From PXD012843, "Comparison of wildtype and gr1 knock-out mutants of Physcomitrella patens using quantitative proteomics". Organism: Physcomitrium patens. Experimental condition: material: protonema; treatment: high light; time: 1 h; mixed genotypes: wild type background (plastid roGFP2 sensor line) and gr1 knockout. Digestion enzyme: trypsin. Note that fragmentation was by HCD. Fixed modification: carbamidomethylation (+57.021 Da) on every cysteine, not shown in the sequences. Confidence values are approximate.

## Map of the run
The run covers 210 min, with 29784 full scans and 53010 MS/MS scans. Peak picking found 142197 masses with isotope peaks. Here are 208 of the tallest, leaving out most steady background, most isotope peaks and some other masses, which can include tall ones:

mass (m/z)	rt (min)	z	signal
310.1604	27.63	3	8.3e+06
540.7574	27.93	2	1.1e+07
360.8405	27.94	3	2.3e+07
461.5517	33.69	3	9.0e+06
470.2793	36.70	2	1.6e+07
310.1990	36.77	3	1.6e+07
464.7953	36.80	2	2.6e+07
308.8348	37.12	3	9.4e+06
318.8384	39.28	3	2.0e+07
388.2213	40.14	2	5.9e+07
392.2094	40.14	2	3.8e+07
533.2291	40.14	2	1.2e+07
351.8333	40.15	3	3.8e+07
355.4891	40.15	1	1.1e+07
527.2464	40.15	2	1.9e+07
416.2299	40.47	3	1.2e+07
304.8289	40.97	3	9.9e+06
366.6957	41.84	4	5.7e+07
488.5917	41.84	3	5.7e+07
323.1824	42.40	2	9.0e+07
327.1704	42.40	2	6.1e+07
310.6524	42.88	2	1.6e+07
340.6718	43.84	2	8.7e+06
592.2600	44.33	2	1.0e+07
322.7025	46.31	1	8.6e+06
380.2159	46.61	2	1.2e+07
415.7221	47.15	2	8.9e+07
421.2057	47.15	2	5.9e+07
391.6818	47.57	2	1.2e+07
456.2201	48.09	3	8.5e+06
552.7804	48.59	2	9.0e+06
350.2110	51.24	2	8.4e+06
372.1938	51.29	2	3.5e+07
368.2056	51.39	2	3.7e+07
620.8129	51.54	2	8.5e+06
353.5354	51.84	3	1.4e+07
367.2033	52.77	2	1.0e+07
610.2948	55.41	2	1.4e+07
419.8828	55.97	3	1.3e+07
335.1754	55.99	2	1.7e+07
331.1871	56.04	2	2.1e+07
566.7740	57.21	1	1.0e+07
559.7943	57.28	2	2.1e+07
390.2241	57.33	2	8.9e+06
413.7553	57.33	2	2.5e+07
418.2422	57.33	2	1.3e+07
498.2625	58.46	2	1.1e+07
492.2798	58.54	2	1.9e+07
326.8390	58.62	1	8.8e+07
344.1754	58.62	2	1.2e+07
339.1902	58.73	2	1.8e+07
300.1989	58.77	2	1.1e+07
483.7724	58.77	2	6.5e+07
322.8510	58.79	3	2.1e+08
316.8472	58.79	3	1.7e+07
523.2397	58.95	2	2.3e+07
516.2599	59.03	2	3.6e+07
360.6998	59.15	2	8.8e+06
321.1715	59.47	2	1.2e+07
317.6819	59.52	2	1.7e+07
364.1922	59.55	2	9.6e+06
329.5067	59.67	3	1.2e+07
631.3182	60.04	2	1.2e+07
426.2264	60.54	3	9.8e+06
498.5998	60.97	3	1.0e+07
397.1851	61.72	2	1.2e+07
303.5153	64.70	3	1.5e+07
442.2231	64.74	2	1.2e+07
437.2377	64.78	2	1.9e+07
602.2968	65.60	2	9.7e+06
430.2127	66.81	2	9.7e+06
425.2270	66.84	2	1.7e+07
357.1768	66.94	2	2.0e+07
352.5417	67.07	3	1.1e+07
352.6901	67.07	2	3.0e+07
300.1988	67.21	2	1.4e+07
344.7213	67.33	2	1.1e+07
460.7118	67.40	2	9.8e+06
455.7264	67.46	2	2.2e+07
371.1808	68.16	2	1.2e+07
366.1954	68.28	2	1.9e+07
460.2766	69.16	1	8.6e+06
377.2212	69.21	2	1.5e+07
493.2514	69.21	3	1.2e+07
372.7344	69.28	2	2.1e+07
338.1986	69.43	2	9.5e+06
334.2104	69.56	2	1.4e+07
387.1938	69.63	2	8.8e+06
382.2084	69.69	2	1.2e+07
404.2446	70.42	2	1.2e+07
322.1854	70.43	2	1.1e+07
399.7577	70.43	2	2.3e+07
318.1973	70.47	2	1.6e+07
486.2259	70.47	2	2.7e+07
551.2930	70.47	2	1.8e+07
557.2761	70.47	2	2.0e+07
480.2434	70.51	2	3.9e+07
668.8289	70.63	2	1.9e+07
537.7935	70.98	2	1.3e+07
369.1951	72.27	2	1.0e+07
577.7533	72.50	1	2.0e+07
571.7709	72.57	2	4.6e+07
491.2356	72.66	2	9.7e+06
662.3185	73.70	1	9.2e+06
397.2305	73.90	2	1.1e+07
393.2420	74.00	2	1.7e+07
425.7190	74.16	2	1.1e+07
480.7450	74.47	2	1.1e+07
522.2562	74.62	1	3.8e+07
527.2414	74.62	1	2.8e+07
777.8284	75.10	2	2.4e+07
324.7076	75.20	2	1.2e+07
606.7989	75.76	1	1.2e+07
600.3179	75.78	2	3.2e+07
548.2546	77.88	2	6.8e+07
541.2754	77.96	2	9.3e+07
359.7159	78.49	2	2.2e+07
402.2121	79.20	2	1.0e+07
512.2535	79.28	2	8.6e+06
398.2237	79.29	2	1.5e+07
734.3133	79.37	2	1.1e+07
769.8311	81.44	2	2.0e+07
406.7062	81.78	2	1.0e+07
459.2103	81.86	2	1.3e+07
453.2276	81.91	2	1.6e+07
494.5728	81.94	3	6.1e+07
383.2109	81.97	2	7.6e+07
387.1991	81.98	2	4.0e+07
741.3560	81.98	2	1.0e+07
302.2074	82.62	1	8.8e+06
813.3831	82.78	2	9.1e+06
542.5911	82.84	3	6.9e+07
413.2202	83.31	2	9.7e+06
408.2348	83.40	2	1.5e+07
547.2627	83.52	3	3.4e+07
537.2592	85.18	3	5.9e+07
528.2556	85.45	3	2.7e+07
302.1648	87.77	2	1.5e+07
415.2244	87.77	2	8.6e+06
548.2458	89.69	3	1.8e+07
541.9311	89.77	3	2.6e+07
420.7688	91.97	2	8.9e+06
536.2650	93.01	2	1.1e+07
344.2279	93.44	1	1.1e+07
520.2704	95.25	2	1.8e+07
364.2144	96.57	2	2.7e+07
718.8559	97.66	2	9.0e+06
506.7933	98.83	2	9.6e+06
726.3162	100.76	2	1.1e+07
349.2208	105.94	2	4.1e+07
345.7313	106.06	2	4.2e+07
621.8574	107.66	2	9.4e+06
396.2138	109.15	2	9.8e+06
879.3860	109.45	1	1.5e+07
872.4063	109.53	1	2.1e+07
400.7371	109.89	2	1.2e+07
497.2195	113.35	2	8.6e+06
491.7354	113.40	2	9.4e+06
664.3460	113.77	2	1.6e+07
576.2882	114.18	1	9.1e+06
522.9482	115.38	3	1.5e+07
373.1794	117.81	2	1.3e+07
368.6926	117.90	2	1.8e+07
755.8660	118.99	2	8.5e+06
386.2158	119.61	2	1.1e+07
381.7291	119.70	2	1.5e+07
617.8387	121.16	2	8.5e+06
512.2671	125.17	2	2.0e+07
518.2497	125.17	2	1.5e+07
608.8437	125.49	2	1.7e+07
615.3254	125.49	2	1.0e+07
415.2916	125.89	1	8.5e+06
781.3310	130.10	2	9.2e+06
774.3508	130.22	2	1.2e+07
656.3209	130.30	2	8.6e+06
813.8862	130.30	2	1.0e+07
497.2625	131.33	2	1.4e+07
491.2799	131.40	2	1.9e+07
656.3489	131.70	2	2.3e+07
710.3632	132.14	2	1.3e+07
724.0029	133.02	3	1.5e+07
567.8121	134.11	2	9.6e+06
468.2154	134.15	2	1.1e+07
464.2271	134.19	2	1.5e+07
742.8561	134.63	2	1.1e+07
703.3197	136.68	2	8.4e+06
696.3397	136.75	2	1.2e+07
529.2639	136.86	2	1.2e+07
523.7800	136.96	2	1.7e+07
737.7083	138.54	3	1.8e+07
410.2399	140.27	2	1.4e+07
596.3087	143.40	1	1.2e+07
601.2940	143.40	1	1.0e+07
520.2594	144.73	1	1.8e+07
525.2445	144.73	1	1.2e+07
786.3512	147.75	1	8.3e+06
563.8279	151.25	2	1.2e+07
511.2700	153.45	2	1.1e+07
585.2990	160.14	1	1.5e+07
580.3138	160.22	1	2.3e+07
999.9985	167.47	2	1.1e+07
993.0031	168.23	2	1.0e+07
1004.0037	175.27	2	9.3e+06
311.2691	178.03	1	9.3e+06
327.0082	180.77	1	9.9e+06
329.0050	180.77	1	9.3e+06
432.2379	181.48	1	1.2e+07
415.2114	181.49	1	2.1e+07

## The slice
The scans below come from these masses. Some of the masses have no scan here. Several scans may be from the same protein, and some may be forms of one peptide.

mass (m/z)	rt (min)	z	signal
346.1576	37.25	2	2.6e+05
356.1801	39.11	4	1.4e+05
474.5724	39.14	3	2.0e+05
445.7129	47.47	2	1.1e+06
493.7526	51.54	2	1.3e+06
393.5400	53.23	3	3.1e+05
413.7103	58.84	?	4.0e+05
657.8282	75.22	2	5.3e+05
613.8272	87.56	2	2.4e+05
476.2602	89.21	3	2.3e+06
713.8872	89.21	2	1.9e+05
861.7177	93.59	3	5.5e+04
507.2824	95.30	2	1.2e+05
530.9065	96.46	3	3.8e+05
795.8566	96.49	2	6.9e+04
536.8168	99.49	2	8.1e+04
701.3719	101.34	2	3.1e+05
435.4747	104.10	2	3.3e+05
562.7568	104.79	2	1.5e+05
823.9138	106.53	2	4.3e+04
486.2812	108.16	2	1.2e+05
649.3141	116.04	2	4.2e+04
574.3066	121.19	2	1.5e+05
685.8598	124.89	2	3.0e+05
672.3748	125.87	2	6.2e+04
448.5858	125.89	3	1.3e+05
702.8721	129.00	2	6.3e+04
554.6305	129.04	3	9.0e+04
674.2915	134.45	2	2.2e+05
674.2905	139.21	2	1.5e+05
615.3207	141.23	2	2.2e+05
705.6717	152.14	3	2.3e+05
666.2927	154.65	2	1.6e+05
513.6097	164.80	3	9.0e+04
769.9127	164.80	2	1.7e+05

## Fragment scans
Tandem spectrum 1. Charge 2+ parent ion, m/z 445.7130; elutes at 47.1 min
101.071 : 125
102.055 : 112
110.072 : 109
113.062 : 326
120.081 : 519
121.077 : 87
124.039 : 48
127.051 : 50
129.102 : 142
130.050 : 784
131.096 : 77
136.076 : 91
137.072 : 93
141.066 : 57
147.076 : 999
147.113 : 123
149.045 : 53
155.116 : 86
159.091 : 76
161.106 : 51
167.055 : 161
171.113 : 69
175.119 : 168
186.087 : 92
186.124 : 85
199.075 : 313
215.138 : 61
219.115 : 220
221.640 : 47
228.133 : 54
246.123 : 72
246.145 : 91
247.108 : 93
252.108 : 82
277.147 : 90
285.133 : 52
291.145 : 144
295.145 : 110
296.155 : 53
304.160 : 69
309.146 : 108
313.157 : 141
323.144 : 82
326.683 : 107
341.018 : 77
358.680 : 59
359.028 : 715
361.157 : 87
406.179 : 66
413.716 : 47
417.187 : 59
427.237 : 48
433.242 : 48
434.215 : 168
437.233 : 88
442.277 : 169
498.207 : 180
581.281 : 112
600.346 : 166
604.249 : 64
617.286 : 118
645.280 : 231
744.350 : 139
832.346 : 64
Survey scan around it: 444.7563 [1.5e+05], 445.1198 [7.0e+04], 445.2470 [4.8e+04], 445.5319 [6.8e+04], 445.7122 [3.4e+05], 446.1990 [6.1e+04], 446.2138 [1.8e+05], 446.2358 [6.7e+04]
Putative peptide: M[Oxidation]VNHFVQ (good, 95%)
Ions assigned:
  101.071 immonium Q
  110.072 immonium H
  120.081 immonium F
  130.050 y1-NH3
  147.076 y1
  219.115 a2
  228.133 y2-H2O
  246.145 y2
  247.108 b2
  323.144 b5++
  361.157 b3
  413.716 parent-CH4SO++
  434.215 b4-CH4SO
  498.207 b4
  581.281 b5-CH4SO
  617.286 a5
  645.280 b5
  744.350 b6

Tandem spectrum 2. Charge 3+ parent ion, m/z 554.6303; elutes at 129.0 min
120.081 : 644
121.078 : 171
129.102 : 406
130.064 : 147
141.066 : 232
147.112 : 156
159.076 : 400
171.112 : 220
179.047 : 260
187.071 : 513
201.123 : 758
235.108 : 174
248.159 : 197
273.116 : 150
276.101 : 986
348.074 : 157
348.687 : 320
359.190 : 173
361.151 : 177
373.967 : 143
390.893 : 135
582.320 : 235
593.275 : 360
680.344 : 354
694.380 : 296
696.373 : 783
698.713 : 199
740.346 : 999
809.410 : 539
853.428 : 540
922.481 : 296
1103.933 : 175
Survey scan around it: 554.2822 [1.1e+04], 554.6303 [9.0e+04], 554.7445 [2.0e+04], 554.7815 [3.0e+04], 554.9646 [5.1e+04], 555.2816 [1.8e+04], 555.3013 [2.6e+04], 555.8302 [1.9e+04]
Putative peptide: DIKPQNIIFSEETK (firm, 99%)
Ions assigned:
  120.081 immonium F
  129.102 y1-H2O
  147.112 y1
  201.123 a2
  235.108 int(FS)
  248.159 y2
  348.687 b6++
  359.190 y3-H2O
  582.320 b5
  593.275 y5
  696.373 b6
  740.346 y6
  853.428 y7

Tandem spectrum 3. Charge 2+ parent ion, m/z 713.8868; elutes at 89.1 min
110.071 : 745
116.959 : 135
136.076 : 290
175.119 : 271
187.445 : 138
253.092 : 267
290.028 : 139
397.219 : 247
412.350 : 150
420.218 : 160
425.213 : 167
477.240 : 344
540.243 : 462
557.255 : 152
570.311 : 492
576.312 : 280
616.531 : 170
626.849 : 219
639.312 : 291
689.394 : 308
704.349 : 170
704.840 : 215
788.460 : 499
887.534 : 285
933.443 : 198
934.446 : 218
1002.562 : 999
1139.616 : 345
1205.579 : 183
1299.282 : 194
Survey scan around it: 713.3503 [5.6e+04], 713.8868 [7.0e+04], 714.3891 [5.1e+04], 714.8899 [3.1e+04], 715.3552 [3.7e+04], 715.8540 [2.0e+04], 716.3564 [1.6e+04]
Putative peptide: SSIHDVVLVGGSTR (firm, 99%)
Ions assigned:
  110.071 immonium H
  175.119 y1
  253.092 int(HD)
  397.219 a4
  420.218 y4
  425.213 b4
  477.240 y5
  540.243 b5
  570.311 y11++
  576.312 y6
  626.849 y12++
  639.312 b6
  689.394 y7
  788.460 y8
  887.534 y9
  1002.562 y10
  1139.616 y11

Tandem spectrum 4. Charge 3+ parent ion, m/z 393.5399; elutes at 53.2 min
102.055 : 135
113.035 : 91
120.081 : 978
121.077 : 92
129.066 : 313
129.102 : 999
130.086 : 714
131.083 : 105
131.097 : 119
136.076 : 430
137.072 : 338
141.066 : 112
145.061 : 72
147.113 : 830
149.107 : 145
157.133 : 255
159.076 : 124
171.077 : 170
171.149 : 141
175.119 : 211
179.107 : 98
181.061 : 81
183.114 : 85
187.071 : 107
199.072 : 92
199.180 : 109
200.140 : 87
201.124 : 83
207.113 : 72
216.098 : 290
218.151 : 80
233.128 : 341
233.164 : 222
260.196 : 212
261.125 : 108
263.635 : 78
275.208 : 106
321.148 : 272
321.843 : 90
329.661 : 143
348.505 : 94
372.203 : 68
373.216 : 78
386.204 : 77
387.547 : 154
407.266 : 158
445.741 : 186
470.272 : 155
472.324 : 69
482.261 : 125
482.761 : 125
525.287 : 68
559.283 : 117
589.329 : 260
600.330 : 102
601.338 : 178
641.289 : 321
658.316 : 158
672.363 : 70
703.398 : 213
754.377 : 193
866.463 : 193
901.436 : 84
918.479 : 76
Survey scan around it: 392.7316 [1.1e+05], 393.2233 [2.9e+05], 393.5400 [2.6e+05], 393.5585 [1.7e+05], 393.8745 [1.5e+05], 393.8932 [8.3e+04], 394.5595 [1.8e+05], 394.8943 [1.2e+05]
Putative peptide: TNPYADELKK (firm, 99%)
Ions assigned:
  102.055 immonium E
  129.102 y1-H2O
  130.086 y1-NH3
  136.076 immonium Y
  147.113 y1
  199.072 b2-NH3
  216.098 b2
  275.208 y2
  321.843 y8+++
  482.261 y8++
  482.761 y8++ 13C
  703.398 y6
  866.463 y7

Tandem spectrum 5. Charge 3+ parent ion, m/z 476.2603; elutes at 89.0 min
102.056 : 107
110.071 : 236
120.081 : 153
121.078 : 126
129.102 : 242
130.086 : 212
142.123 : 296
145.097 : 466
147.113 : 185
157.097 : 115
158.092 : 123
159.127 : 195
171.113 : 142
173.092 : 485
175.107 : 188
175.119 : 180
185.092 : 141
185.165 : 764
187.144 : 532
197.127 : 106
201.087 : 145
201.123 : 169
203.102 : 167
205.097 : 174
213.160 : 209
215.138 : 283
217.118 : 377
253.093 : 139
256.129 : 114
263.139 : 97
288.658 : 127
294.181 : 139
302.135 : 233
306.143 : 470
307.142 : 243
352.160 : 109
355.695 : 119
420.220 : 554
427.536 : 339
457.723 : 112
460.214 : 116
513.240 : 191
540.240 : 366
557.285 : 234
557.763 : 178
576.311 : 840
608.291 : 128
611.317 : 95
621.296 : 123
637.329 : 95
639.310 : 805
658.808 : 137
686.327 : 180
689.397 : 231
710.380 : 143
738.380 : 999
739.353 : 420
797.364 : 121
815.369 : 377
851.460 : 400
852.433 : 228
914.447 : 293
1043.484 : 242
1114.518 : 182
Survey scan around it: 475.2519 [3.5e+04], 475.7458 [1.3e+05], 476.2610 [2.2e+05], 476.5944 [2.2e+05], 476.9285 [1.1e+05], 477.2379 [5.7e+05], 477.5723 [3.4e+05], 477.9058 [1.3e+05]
The same neutral mass as scan 3, in a different charge state and at about the same time. The peaks in common include scan 3's b5, b6, y1, y4, y6 and y7.
Putative peptide: SSIHDVVLVGGSTR (good, 90%)
Ions assigned:
  110.071 immonium H
  158.092 y1-NH3
  175.119 y1
  288.658 y6++
  352.160 int(HDV)
  420.220 y4
  460.214 y5-NH3
  540.240 b5
  576.311 y6
  611.317 a6
  621.296 b6-H2O
  639.310 b6
  689.397 y7
  710.380 a7
  738.380 b7
  851.460 b8

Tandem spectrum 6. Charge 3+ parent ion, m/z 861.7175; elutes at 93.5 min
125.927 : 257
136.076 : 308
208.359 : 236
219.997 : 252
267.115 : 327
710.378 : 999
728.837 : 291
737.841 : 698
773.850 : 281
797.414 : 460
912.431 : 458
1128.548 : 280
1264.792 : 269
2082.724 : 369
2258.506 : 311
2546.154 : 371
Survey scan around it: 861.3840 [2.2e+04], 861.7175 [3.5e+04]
Putative peptide: MYQGGAGGGEGAAPSYGGTDSPPSGAGPK picked at isotope +2 (tentative, 60%); alternatively something else (tentative, 40%)
Ions assigned:
  136.076 immonium Y
  267.115 a2
  710.378 y8
  728.837 y16-H2O++
  737.841 y16++
  797.414 y9
  912.431 y10

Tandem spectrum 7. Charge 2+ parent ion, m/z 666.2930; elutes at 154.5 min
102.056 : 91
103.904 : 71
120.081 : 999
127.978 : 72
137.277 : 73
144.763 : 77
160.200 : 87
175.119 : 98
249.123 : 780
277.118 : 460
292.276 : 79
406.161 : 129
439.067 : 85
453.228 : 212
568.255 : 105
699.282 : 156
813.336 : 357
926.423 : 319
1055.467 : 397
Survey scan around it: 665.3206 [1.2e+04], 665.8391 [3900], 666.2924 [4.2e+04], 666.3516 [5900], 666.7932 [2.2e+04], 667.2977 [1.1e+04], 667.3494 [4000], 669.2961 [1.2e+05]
Putative peptide: FEELNMDMFR (firm, 99%)
Ions assigned:
  102.056 immonium E
  120.081 immonium F
  175.119 y1
  249.123 a2
  277.118 b2
  406.161 b3
  453.228 y3
  568.255 y4
  813.336 y6
  926.423 y7
  1055.467 y8

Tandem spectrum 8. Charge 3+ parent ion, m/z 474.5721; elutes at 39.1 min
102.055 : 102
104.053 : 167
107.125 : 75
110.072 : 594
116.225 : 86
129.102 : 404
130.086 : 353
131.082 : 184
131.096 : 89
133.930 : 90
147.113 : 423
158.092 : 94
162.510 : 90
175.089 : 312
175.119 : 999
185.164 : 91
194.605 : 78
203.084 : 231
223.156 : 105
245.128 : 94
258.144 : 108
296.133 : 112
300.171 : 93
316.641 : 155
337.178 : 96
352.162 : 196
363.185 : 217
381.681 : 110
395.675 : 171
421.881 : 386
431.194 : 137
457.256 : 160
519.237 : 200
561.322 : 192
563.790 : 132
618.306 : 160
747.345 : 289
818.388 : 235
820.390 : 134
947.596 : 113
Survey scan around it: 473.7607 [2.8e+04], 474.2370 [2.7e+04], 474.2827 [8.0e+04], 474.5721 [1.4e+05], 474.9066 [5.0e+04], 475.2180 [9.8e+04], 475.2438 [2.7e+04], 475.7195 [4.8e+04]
Putative peptide: SAHLEDHAVVSEK (good, 90%)
Ions assigned:
  102.055 immonium E
  110.072 immonium H
  129.102 y1-H2O
  130.086 y1-NH3
  131.082 a2
  147.113 y1
  258.144 y2-H2O
  296.133 b3
  363.185 y3
  395.675 b7++
  421.881 y11+++
  431.194 b8++
  561.322 y5
  563.790 y10++
Probable co-eluting peptide: MAEVGDEAK (2+), giving b2 203.084, y5 519.237, y6 618.306, y7 747.345, y8 818.388

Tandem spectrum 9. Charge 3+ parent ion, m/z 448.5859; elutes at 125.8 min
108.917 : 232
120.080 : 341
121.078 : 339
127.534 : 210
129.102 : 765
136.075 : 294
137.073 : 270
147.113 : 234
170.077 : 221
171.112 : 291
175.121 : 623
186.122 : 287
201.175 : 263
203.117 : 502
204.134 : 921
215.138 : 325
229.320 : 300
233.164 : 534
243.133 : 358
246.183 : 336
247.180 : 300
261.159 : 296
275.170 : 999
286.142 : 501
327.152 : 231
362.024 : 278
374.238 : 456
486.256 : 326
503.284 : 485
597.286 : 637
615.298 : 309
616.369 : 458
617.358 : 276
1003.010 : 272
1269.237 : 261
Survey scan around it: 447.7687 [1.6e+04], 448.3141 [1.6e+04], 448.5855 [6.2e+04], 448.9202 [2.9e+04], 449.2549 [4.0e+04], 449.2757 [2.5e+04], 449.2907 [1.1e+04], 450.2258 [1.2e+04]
Putative peptide: ELKDEILEVAGK (firm, 99%)
Ions assigned:
  129.102 y1-H2O
  147.113 y1
  171.112 int(VA)
  186.122 y2-H2O
  204.134 y2
  215.138 a2
  243.133 b2
  275.170 y3
  374.238 y4
  486.256 b4
  503.284 y5
  597.286 b5-H2O
  615.298 b5
  616.369 y6

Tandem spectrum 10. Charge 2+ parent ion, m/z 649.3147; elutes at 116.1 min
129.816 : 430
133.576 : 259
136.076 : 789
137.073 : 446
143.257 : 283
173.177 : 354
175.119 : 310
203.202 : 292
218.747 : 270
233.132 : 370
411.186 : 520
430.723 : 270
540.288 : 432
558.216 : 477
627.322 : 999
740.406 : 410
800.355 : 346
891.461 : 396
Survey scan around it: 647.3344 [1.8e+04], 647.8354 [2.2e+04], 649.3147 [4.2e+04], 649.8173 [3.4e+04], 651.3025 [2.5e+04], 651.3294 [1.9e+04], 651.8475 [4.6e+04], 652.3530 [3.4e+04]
Putative peptide: [Gln->pyro-Glu]-QAEVM[Oxidation]ISGPGPGR (good, 90%)
Ions assigned:
  175.119 y1
  411.186 b4
  540.288 y6
  558.216 b5
  627.322 y7
  740.406 y8

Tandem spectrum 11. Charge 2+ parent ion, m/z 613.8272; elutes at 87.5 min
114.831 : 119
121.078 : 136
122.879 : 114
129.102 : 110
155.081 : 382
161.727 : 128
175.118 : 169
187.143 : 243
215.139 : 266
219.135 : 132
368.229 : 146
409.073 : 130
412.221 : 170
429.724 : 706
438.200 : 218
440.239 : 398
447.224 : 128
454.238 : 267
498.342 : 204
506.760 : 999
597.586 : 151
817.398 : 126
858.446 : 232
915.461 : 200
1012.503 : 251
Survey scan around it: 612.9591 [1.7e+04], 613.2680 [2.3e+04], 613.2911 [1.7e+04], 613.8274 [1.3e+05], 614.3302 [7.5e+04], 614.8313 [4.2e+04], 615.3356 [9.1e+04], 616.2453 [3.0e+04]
Putative peptide: ITPGPGEKPMIS (good, 90%)
Ions assigned:
  155.081 int(PG)
  187.143 a2
  215.139 b2
  219.135 y2
  412.221 int(PGEK)
  429.724 y8++
  438.200 int(PGPGE)
  447.224 y4
  506.760 y10++
  858.446 y8
  915.461 y9
  1012.503 y10

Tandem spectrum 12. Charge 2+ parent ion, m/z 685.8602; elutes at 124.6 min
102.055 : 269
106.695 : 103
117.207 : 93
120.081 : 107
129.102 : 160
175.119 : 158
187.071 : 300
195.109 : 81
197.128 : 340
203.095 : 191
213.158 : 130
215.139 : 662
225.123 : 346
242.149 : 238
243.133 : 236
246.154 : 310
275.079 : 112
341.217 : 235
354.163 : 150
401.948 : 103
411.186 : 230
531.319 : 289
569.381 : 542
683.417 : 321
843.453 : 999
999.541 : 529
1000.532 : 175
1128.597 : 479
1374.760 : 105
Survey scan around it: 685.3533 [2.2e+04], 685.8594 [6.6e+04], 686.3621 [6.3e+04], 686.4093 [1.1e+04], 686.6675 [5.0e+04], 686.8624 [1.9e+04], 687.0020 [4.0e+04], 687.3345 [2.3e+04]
Putative peptide: ELEGVCNPIIAR (firm, 99%)
Ions assigned:
  102.055 a1
  175.119 y1
  187.071 int(EG)
  215.139 a2
  225.123 b2-H2O
  243.133 b2
  246.154 y2
  275.079 int(CN)
  354.163 b3-H2O
  411.186 b4-H2O
  569.381 y5
  683.417 y6
  843.453 y7
  999.541 y9
  1128.597 y10

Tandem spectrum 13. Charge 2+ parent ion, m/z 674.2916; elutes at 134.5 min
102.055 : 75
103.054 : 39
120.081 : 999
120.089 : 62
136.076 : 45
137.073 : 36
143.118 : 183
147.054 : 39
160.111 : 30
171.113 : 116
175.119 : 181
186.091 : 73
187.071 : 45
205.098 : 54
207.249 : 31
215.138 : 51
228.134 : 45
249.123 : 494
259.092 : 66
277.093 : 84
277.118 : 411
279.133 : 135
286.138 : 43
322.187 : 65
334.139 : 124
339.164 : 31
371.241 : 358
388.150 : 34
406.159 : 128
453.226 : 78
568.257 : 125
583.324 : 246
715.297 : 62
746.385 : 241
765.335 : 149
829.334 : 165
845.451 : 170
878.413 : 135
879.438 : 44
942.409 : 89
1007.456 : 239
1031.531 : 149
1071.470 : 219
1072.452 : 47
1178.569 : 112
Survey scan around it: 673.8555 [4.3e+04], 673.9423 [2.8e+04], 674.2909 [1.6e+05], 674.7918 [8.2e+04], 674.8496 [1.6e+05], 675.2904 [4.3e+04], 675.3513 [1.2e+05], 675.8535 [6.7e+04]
Relative to scan 7, the neutral mass is about 16.00 Da heavier. Recurring here: scan 7's b2, b3, y1, y3 and y4. Shifted by that mass: that scan's y6 to 829.334, y7 to 942.409, y8 to 1071.470.
Putative peptide: FEELNM[Oxidation]DMFR (firm, 99%)
Ions assigned:
  102.055 immonium E
  120.081 immonium F
  175.119 y1
  228.134 int(LN)
  249.123 a2
  259.092 int(EE)
  277.118 b2
  322.187 y2
  388.150 b3-H2O
  406.159 b3
  453.226 y3
  568.257 y4
  715.297 y5
  765.335 y6-CH4SO
  829.334 y6
  878.413 y7-CH4SO
  942.409 y7
  1007.456 y8-CH4SO
  1071.470 y8
Probable co-eluting peptide: AVFGEVYPDPVR (2+), giving b2 171.113, y3 371.241, y5 583.324, y6 746.385, y7 845.451

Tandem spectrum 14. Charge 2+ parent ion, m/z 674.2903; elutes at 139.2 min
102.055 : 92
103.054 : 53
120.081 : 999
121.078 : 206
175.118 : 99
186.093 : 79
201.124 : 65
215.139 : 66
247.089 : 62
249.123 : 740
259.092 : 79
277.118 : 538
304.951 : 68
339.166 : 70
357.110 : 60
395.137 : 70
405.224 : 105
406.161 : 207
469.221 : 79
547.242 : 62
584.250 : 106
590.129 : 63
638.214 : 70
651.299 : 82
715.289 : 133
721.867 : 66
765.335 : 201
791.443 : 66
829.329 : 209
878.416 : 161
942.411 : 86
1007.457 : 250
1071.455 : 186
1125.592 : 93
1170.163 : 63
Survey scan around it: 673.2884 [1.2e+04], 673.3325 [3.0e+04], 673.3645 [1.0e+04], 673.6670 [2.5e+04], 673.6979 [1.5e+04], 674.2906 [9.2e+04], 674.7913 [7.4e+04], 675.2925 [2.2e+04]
Same precursor as scan 13, but 5 min later. A modification may sit on another residue here, which would move the fragments between the two sites. Shared peaks include that scan's b2, b3, y1, y5, y6, y7 and y8.
Putative peptide: FEELNMDM[Oxidation]FR (firm, 99%)
Ions assigned:
  102.055 immonium E
  120.081 immonium F
  175.118 y1
  249.123 a2
  259.092 int(EE)
  277.118 b2
  405.224 y3-CH4SO
  406.161 b3
  469.221 y3
  584.250 y4
  715.289 y5
  765.335 y6-CH4SO
  829.329 y6
  878.416 y7-CH4SO
  942.411 y7
  1007.457 y8-CH4SO
  1071.455 y8

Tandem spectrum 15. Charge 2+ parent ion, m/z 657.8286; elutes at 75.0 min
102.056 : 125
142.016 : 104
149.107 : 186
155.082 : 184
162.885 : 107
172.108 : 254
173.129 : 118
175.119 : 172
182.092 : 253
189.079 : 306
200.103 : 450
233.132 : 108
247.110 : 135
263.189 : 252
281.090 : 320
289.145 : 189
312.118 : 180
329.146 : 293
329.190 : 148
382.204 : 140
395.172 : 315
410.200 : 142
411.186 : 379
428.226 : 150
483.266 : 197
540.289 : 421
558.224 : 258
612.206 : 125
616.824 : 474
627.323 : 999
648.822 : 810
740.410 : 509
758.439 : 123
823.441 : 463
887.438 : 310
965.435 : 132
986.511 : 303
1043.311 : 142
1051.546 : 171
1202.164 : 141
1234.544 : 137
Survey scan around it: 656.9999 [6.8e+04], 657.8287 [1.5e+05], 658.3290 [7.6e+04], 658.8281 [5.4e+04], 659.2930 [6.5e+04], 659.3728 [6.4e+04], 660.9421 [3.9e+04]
Against scan 10, the neutral mass is about 17.03 Da heavier. Shared peaks include scan 10's y1, y6, y7 and y8.
Putative peptide: QAEVM[Oxidation]ISGPGPGR (firm, 99%)
Ions assigned:
  102.056 immonium E
  155.082 int(GP)
  172.108 a2
  175.119 y1
  182.092 b2-H2O
  200.103 b2
  247.110 int(VM[Oxidation])
  312.118 b3-NH3
  329.146 b3
  329.190 y3
  410.200 b4-H2O
  411.186 b4-NH3
  483.266 y5
  540.289 y6
  558.224 b5-NH3
  627.323 y7
  648.822 parent-H2O++
  740.410 y8
  823.441 y9-CH4SO
  887.438 y9
  986.511 y10

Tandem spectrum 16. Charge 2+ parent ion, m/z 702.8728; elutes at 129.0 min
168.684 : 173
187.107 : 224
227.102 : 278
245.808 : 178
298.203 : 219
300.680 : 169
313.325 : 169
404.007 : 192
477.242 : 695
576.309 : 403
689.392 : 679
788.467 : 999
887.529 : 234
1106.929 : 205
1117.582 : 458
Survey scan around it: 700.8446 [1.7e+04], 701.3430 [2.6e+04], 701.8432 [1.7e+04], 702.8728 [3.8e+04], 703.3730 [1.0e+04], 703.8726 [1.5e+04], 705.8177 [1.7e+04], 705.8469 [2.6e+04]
Putative peptide: SSIDDVVLVGGSTR (good, 90%)
Ions assigned:
  477.242 y5
  576.309 y6
  689.392 y7
  788.467 y8
  887.529 y9
  1117.582 y11

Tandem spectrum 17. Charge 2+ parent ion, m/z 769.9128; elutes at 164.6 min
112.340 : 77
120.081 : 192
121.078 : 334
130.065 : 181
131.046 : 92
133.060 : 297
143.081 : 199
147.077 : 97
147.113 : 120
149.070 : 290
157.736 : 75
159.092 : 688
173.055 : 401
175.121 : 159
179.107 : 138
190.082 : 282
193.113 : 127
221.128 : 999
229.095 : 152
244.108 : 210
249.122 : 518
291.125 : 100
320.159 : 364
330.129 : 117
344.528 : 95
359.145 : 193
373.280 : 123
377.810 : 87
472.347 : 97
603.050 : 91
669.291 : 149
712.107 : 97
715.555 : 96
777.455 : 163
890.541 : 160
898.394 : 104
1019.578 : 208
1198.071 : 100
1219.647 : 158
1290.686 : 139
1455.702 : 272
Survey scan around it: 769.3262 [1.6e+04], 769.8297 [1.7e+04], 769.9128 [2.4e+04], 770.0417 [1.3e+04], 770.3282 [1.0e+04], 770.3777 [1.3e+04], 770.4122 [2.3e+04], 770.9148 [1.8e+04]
Putative peptide: TFAAEEISSMVLIK (firm, 99%)
Ions assigned:
  120.081 immonium F
  147.113 y1
  221.128 a2
  249.122 b2
  320.159 b3
  330.129 int(AEE)
  373.280 y3
  472.347 y4
  777.455 y7
  890.541 y8
  1019.578 y9
  1219.647 y11
  1290.686 y12

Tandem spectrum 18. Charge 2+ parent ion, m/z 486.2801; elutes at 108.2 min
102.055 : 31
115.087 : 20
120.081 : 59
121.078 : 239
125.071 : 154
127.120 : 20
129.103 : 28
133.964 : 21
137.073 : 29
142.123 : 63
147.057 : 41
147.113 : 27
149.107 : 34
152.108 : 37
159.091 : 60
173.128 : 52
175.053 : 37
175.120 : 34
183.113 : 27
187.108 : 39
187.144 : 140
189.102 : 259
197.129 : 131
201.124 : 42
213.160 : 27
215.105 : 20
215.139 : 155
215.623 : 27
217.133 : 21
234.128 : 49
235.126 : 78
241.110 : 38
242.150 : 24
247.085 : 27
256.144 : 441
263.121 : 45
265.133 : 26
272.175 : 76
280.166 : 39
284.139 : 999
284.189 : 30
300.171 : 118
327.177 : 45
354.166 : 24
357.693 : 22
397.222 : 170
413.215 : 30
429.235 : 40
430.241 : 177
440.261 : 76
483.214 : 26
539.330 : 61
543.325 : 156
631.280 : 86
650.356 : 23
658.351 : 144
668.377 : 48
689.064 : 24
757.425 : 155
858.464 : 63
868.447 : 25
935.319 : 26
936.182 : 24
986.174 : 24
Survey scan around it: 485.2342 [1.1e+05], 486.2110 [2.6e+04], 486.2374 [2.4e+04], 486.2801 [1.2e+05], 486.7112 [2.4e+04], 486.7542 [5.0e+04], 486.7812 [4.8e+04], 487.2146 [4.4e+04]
Putative peptide: LTVDLPSAR (firm, 99%)
Ions assigned:
  175.120 y1
  187.144 a2
  197.129 b2-H2O
  215.139 b2
  215.623 y4++
  413.215 y4-NH3
  429.235 b4
  430.241 y4
  543.325 y5
  658.351 y6
  757.425 y7
  858.464 y8

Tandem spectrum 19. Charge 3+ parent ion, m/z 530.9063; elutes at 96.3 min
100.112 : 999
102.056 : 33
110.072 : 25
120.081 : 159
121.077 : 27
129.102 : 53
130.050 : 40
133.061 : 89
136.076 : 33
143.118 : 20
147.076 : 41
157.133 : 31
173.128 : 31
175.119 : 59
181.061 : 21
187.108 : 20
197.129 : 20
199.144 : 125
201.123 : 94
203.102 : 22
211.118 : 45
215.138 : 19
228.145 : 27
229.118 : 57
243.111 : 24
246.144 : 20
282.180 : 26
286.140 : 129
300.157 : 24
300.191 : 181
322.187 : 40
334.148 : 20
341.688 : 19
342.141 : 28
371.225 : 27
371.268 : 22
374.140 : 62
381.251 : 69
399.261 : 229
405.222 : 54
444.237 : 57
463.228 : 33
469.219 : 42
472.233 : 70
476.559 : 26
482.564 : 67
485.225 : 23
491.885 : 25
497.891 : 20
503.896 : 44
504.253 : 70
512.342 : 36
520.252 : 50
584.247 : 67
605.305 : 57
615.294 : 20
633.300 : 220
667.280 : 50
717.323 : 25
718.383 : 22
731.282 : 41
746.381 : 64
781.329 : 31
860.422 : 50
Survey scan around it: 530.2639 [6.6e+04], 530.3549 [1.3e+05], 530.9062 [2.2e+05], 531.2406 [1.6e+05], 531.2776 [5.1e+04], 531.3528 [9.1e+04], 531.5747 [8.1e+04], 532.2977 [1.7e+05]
Relative to scan 14, the neutral mass is about 243.13 Da heavier. The peaks in common include that scan's y1, y3 and y4.
Putative peptide: ARFEELNM[Oxidation]DM[Oxidation]FR (firm, 99%)
Ions assigned:
  102.056 immonium E
  120.081 immonium F
  175.119 y1
  211.118 b2-NH3
  228.145 b2
  322.187 y2
  405.222 y3-CH4SO
  469.219 y3
  504.253 b4
  520.252 y4-CH4SO
  584.247 y4
  605.305 a5
  615.294 b5-H2O
  633.300 b5
  667.280 y5-CH4SO
  718.383 a6
  731.282 y5
  746.381 b6
  781.329 y6-CH4SO
  860.422 b7

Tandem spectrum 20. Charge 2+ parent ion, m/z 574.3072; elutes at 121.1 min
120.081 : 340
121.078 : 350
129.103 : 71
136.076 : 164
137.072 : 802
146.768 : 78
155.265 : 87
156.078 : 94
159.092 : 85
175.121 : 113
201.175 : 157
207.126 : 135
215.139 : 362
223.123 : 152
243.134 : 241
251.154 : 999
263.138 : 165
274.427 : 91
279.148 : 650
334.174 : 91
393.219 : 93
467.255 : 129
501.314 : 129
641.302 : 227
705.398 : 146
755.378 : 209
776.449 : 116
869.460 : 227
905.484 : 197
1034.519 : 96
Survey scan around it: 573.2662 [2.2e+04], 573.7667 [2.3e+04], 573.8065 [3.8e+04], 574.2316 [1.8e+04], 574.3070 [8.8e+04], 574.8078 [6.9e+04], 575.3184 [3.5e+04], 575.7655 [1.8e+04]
Putative peptide: LEEAGFGVGIR (good, 95%)
Ions assigned:
  120.081 immonium F
  175.121 y1
  215.139 a2
  243.134 b2
  501.314 y5
  705.398 y7
  776.449 y8
  905.484 y9
  1034.519 y10

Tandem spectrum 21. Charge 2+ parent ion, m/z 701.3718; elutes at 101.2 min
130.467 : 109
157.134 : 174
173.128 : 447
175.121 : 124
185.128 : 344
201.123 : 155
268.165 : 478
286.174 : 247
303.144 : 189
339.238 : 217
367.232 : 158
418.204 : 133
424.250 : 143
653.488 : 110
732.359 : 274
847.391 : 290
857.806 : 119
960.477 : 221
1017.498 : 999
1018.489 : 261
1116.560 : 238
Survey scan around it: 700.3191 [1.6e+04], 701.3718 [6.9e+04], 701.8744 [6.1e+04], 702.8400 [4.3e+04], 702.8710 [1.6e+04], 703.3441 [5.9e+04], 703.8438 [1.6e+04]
Putative peptide: LATVGLDNTVENR (firm, 99%)
Ions assigned:
  157.134 a2
  173.128 int(TV-CO)
  175.121 y1
  185.128 b2
  201.123 int(TV)
  268.165 b3-H2O
  286.174 b3
  367.232 b4-H2O
  418.204 y3
  424.250 b5-H2O
  732.359 y6
  847.391 y7
  960.477 y8
  1017.498 y9
  1116.560 y10

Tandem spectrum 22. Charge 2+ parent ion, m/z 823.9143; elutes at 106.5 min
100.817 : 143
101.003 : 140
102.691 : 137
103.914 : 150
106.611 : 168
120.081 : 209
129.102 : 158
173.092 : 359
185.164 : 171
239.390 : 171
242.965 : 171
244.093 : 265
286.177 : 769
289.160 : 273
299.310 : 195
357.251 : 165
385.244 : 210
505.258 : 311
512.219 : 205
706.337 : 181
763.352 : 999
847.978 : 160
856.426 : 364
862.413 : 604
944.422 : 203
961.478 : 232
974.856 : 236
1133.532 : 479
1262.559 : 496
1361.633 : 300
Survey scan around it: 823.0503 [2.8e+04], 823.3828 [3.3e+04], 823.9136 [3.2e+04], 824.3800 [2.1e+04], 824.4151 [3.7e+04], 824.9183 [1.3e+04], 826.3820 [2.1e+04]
Putative peptide: TAIVEGDVVGGTCVNR (firm, 99%)
Ions assigned:
  173.092 b2
  286.177 b3
  289.160 y2
  357.251 a4
  385.244 b4
  706.337 y6
  763.352 y7
  862.413 y8
  961.478 y9
  1133.532 y11
  1262.559 y12
  1361.633 y13

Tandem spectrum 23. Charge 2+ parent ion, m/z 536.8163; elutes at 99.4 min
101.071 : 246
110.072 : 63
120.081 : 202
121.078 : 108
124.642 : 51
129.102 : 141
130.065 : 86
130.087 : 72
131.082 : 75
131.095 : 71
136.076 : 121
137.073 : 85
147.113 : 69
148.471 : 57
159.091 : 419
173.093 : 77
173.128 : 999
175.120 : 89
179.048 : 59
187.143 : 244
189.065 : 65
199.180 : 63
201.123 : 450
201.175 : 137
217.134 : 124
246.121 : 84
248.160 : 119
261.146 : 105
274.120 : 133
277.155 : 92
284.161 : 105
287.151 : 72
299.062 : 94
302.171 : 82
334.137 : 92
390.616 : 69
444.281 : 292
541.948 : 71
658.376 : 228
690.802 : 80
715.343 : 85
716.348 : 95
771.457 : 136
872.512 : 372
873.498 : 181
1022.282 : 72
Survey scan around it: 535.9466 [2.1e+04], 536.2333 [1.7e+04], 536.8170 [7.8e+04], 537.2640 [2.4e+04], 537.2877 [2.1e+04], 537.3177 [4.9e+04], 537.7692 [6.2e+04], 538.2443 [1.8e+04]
Putative peptide: TVTIVDPVTK (firm, 99%)
Ions assigned:
  129.102 y1-H2O
  130.087 y1-NH3
  147.113 y1
  173.128 a2
  201.123 b2
  248.160 y2
  284.161 b3-H2O
  302.171 b3
  444.281 y4
  658.376 y6
  771.457 y7
  872.512 y8

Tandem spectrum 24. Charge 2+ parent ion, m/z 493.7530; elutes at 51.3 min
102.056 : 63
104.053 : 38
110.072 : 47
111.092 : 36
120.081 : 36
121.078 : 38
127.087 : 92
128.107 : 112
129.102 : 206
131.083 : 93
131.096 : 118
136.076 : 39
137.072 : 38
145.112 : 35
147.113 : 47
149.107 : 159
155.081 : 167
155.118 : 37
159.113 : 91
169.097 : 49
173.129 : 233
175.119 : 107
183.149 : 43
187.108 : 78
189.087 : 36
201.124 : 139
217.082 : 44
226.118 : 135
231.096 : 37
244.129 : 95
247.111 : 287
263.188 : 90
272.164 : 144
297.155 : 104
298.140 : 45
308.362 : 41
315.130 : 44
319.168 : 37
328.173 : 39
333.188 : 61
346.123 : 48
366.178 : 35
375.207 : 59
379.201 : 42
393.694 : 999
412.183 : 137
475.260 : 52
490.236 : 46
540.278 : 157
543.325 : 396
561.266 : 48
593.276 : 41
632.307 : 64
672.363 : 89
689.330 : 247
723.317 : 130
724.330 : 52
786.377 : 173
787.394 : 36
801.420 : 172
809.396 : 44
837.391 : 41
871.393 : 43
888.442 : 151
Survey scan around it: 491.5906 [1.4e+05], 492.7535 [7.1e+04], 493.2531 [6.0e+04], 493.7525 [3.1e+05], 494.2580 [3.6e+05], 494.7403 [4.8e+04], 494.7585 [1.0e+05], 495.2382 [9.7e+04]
Putative peptide: VTPGAADKPM (firm, 99%)
Ions assigned:
  104.053 immonium M
  173.129 a2
  201.124 b2
  226.118 int(PGA)
  247.111 y2
  297.155 int(PGAA)
  315.130 int(GAAD)
  375.207 y3
  393.694 y8++
  412.183 int(PGAAD)
  490.236 y4
  540.278 int(PGAADK)
  561.266 y5
  632.307 y6
  689.330 y7
  786.377 y8

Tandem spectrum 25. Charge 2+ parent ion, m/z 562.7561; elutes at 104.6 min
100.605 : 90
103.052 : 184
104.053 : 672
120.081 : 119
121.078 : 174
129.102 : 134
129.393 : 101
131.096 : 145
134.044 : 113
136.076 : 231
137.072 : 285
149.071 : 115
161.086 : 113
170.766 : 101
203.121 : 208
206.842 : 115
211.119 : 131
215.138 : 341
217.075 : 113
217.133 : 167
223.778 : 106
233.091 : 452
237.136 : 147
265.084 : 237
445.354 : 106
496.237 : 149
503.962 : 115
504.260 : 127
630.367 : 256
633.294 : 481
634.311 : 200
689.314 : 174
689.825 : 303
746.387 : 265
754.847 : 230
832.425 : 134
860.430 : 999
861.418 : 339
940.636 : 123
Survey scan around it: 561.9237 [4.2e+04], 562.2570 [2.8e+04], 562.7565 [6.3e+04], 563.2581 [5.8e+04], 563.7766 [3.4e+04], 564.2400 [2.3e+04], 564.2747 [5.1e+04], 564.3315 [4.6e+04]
Compared with scan 19, this peptide measures about 466.20 Da lighter. Shared peaks include scan 19's b4, b5, b6 and b7. Shifted by that mass: scan 19's y5 to 265.084 (y2 here).
Putative peptide: ARFEELNMD (firm, 99%)
Ions assigned:
  104.053 immonium M
  120.081 immonium F
  134.044 y1
  211.119 b2-NH3
  265.084 y2
  496.237 b8++
  504.260 b4
  633.294 b5
  746.387 b6
  860.430 b7

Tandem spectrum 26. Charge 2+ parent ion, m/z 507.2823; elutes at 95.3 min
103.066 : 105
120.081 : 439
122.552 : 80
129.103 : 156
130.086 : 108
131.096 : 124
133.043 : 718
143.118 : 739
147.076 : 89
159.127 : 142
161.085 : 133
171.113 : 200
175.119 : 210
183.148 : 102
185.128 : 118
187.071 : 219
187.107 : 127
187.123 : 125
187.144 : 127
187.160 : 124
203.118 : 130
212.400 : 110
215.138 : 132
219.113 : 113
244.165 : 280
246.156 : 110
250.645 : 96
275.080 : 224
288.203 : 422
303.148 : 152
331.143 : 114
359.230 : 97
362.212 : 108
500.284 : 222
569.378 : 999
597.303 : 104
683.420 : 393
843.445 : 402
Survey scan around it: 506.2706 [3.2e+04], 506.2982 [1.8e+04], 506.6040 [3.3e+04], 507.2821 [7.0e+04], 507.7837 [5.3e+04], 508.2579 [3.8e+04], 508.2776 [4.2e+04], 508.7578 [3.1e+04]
Putative peptide: GICNPIIAR (firm, 99%)
Ions assigned:
  133.043 immonium C(cam)
  143.118 a2
  171.113 b2
  175.119 y1
  246.156 y2
  303.148 a3
  331.143 b3
  569.378 y5
  683.420 y6
  843.445 y7

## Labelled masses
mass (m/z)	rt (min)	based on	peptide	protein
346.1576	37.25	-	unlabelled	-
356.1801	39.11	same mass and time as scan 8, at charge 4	SAHLEDHAVVSEK	Dihydrolipoyl dehydrogenase (A9TWX4)
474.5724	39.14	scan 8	SAHLEDHAVVSEK	Dihydrolipoyl dehydrogenase (A9TWX4)
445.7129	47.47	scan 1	M[Oxidation]VNHFVQ	Uncharacterized protein (A9RCV9)
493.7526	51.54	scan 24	VTPGAADKPM	a variant or close relative of Uncharacterized protein (A9RCV9)
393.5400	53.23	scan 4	TNPYADELKK	Fructose-bisphosphate aldolase (A0A2K1IEB9)
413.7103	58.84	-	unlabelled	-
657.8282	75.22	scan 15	QAEVM[Oxidation]ISGPGPGR	rps11
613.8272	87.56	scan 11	ITPGPGEKPMIS	Uncharacterized protein (A9RCV9)
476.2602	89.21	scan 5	SSIHDVVLVGGSTR	Uncharacterized protein (A9RCV9)
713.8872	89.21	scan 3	SSIHDVVLVGGSTR	Uncharacterized protein (A9RCV9)
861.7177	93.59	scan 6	MYQGGAGGGEGAAPSYGGTDSPPSGAGPK picked at isotope +2 (uncertain)	a variant or close relative of Uncharacterized protein (A9RCV9), if the peptide is right
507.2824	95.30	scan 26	GICNPIIAR	Uncharacterized protein (A9RCV9)
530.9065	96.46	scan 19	ARFEELNM[Oxidation]DM[Oxidation]FR	Uncharacterized protein (A9RCV9)
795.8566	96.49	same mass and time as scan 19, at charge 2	ARFEELNM[Oxidation]DM[Oxidation]FR	Uncharacterized protein (A9RCV9)
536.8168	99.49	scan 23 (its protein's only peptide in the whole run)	TVTIVDPVTK	DUF3727 domain-containing protein (A0A2K1KWW9) (rests on one peptide)
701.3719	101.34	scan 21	LATVGLDNTVENR	Fructose-bisphosphate aldolase (A0A2K1IEB9)
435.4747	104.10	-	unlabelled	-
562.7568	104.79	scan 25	ARFEELNMD	Uncharacterized protein (A9RCV9)
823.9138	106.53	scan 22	TAIVEGDVVGGTCVNR	Dihydrolipoyl dehydrogenase (A9TWX4)
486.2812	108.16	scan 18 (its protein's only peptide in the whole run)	LTVDLPSAR	Fe2OG dioxygenase domain-containing protein (A0A2K1LAH5) (rests on one peptide)
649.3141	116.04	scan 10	[Gln->pyro-Glu]-QAEVM[Oxidation]ISGPGPGR	rps11
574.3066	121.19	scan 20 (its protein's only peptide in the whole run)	LEEAGFGVGIR	Trafficking protein particle complex subunit (A9TS83) (rests on one peptide)
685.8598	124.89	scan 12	ELEGVCNPIIAR	a variant or close relative of Uncharacterized protein (A9RCV9)
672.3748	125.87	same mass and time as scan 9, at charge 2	ELKDEILEVAGK	Mg-protoporphyrin IX chelatase (A9SD10)
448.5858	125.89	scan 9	ELKDEILEVAGK	Mg-protoporphyrin IX chelatase (A9SD10)
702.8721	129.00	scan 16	SSIDDVVLVGGSTR	a variant or close relative of Uncharacterized protein (A9RCV9)
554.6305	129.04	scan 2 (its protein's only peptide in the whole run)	DIKPQNIIFSEETK	non-specific serine/threonine protein kinase (A0A2K1IBV3) (rests on one peptide)
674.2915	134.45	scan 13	FEELNM[Oxidation]DMFR	Uncharacterized protein (A9RCV9)
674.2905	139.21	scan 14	FEELNMDM[Oxidation]FR	Uncharacterized protein (A9RCV9)
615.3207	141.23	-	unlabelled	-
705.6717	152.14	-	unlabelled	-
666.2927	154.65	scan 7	FEELNMDMFR	Uncharacterized protein (A9RCV9)
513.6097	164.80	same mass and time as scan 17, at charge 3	TFAAEEISSMVLIK	a variant or close relative of Uncharacterized protein (A9RCV9)
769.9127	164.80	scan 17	TFAAEEISSMVLIK	a variant or close relative of Uncharacterized protein (A9RCV9)

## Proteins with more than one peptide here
- Scans 1, 3, 5, 7, 11, 12, 13, 14, 16, 17, 19, 24, 25 and 26: 11 peptides of Uncharacterized protein (LOC112284680, A9RCV9) or of its close relatives. Scan 6 may belong here too.
- Scans 4 and 21: 2 peptides of Fructose-bisphosphate aldolase (LOC112277134, A0A2K1IEB9). These scans cover residues 55-64 and 90-102 of its 411 residues.
- Scans 8 and 22: 2 peptides of Dihydrolipoyl dehydrogenase (LOC112290022, A9TWX4). These scans cover residues 115-130 and 559-571 of its 578 residues.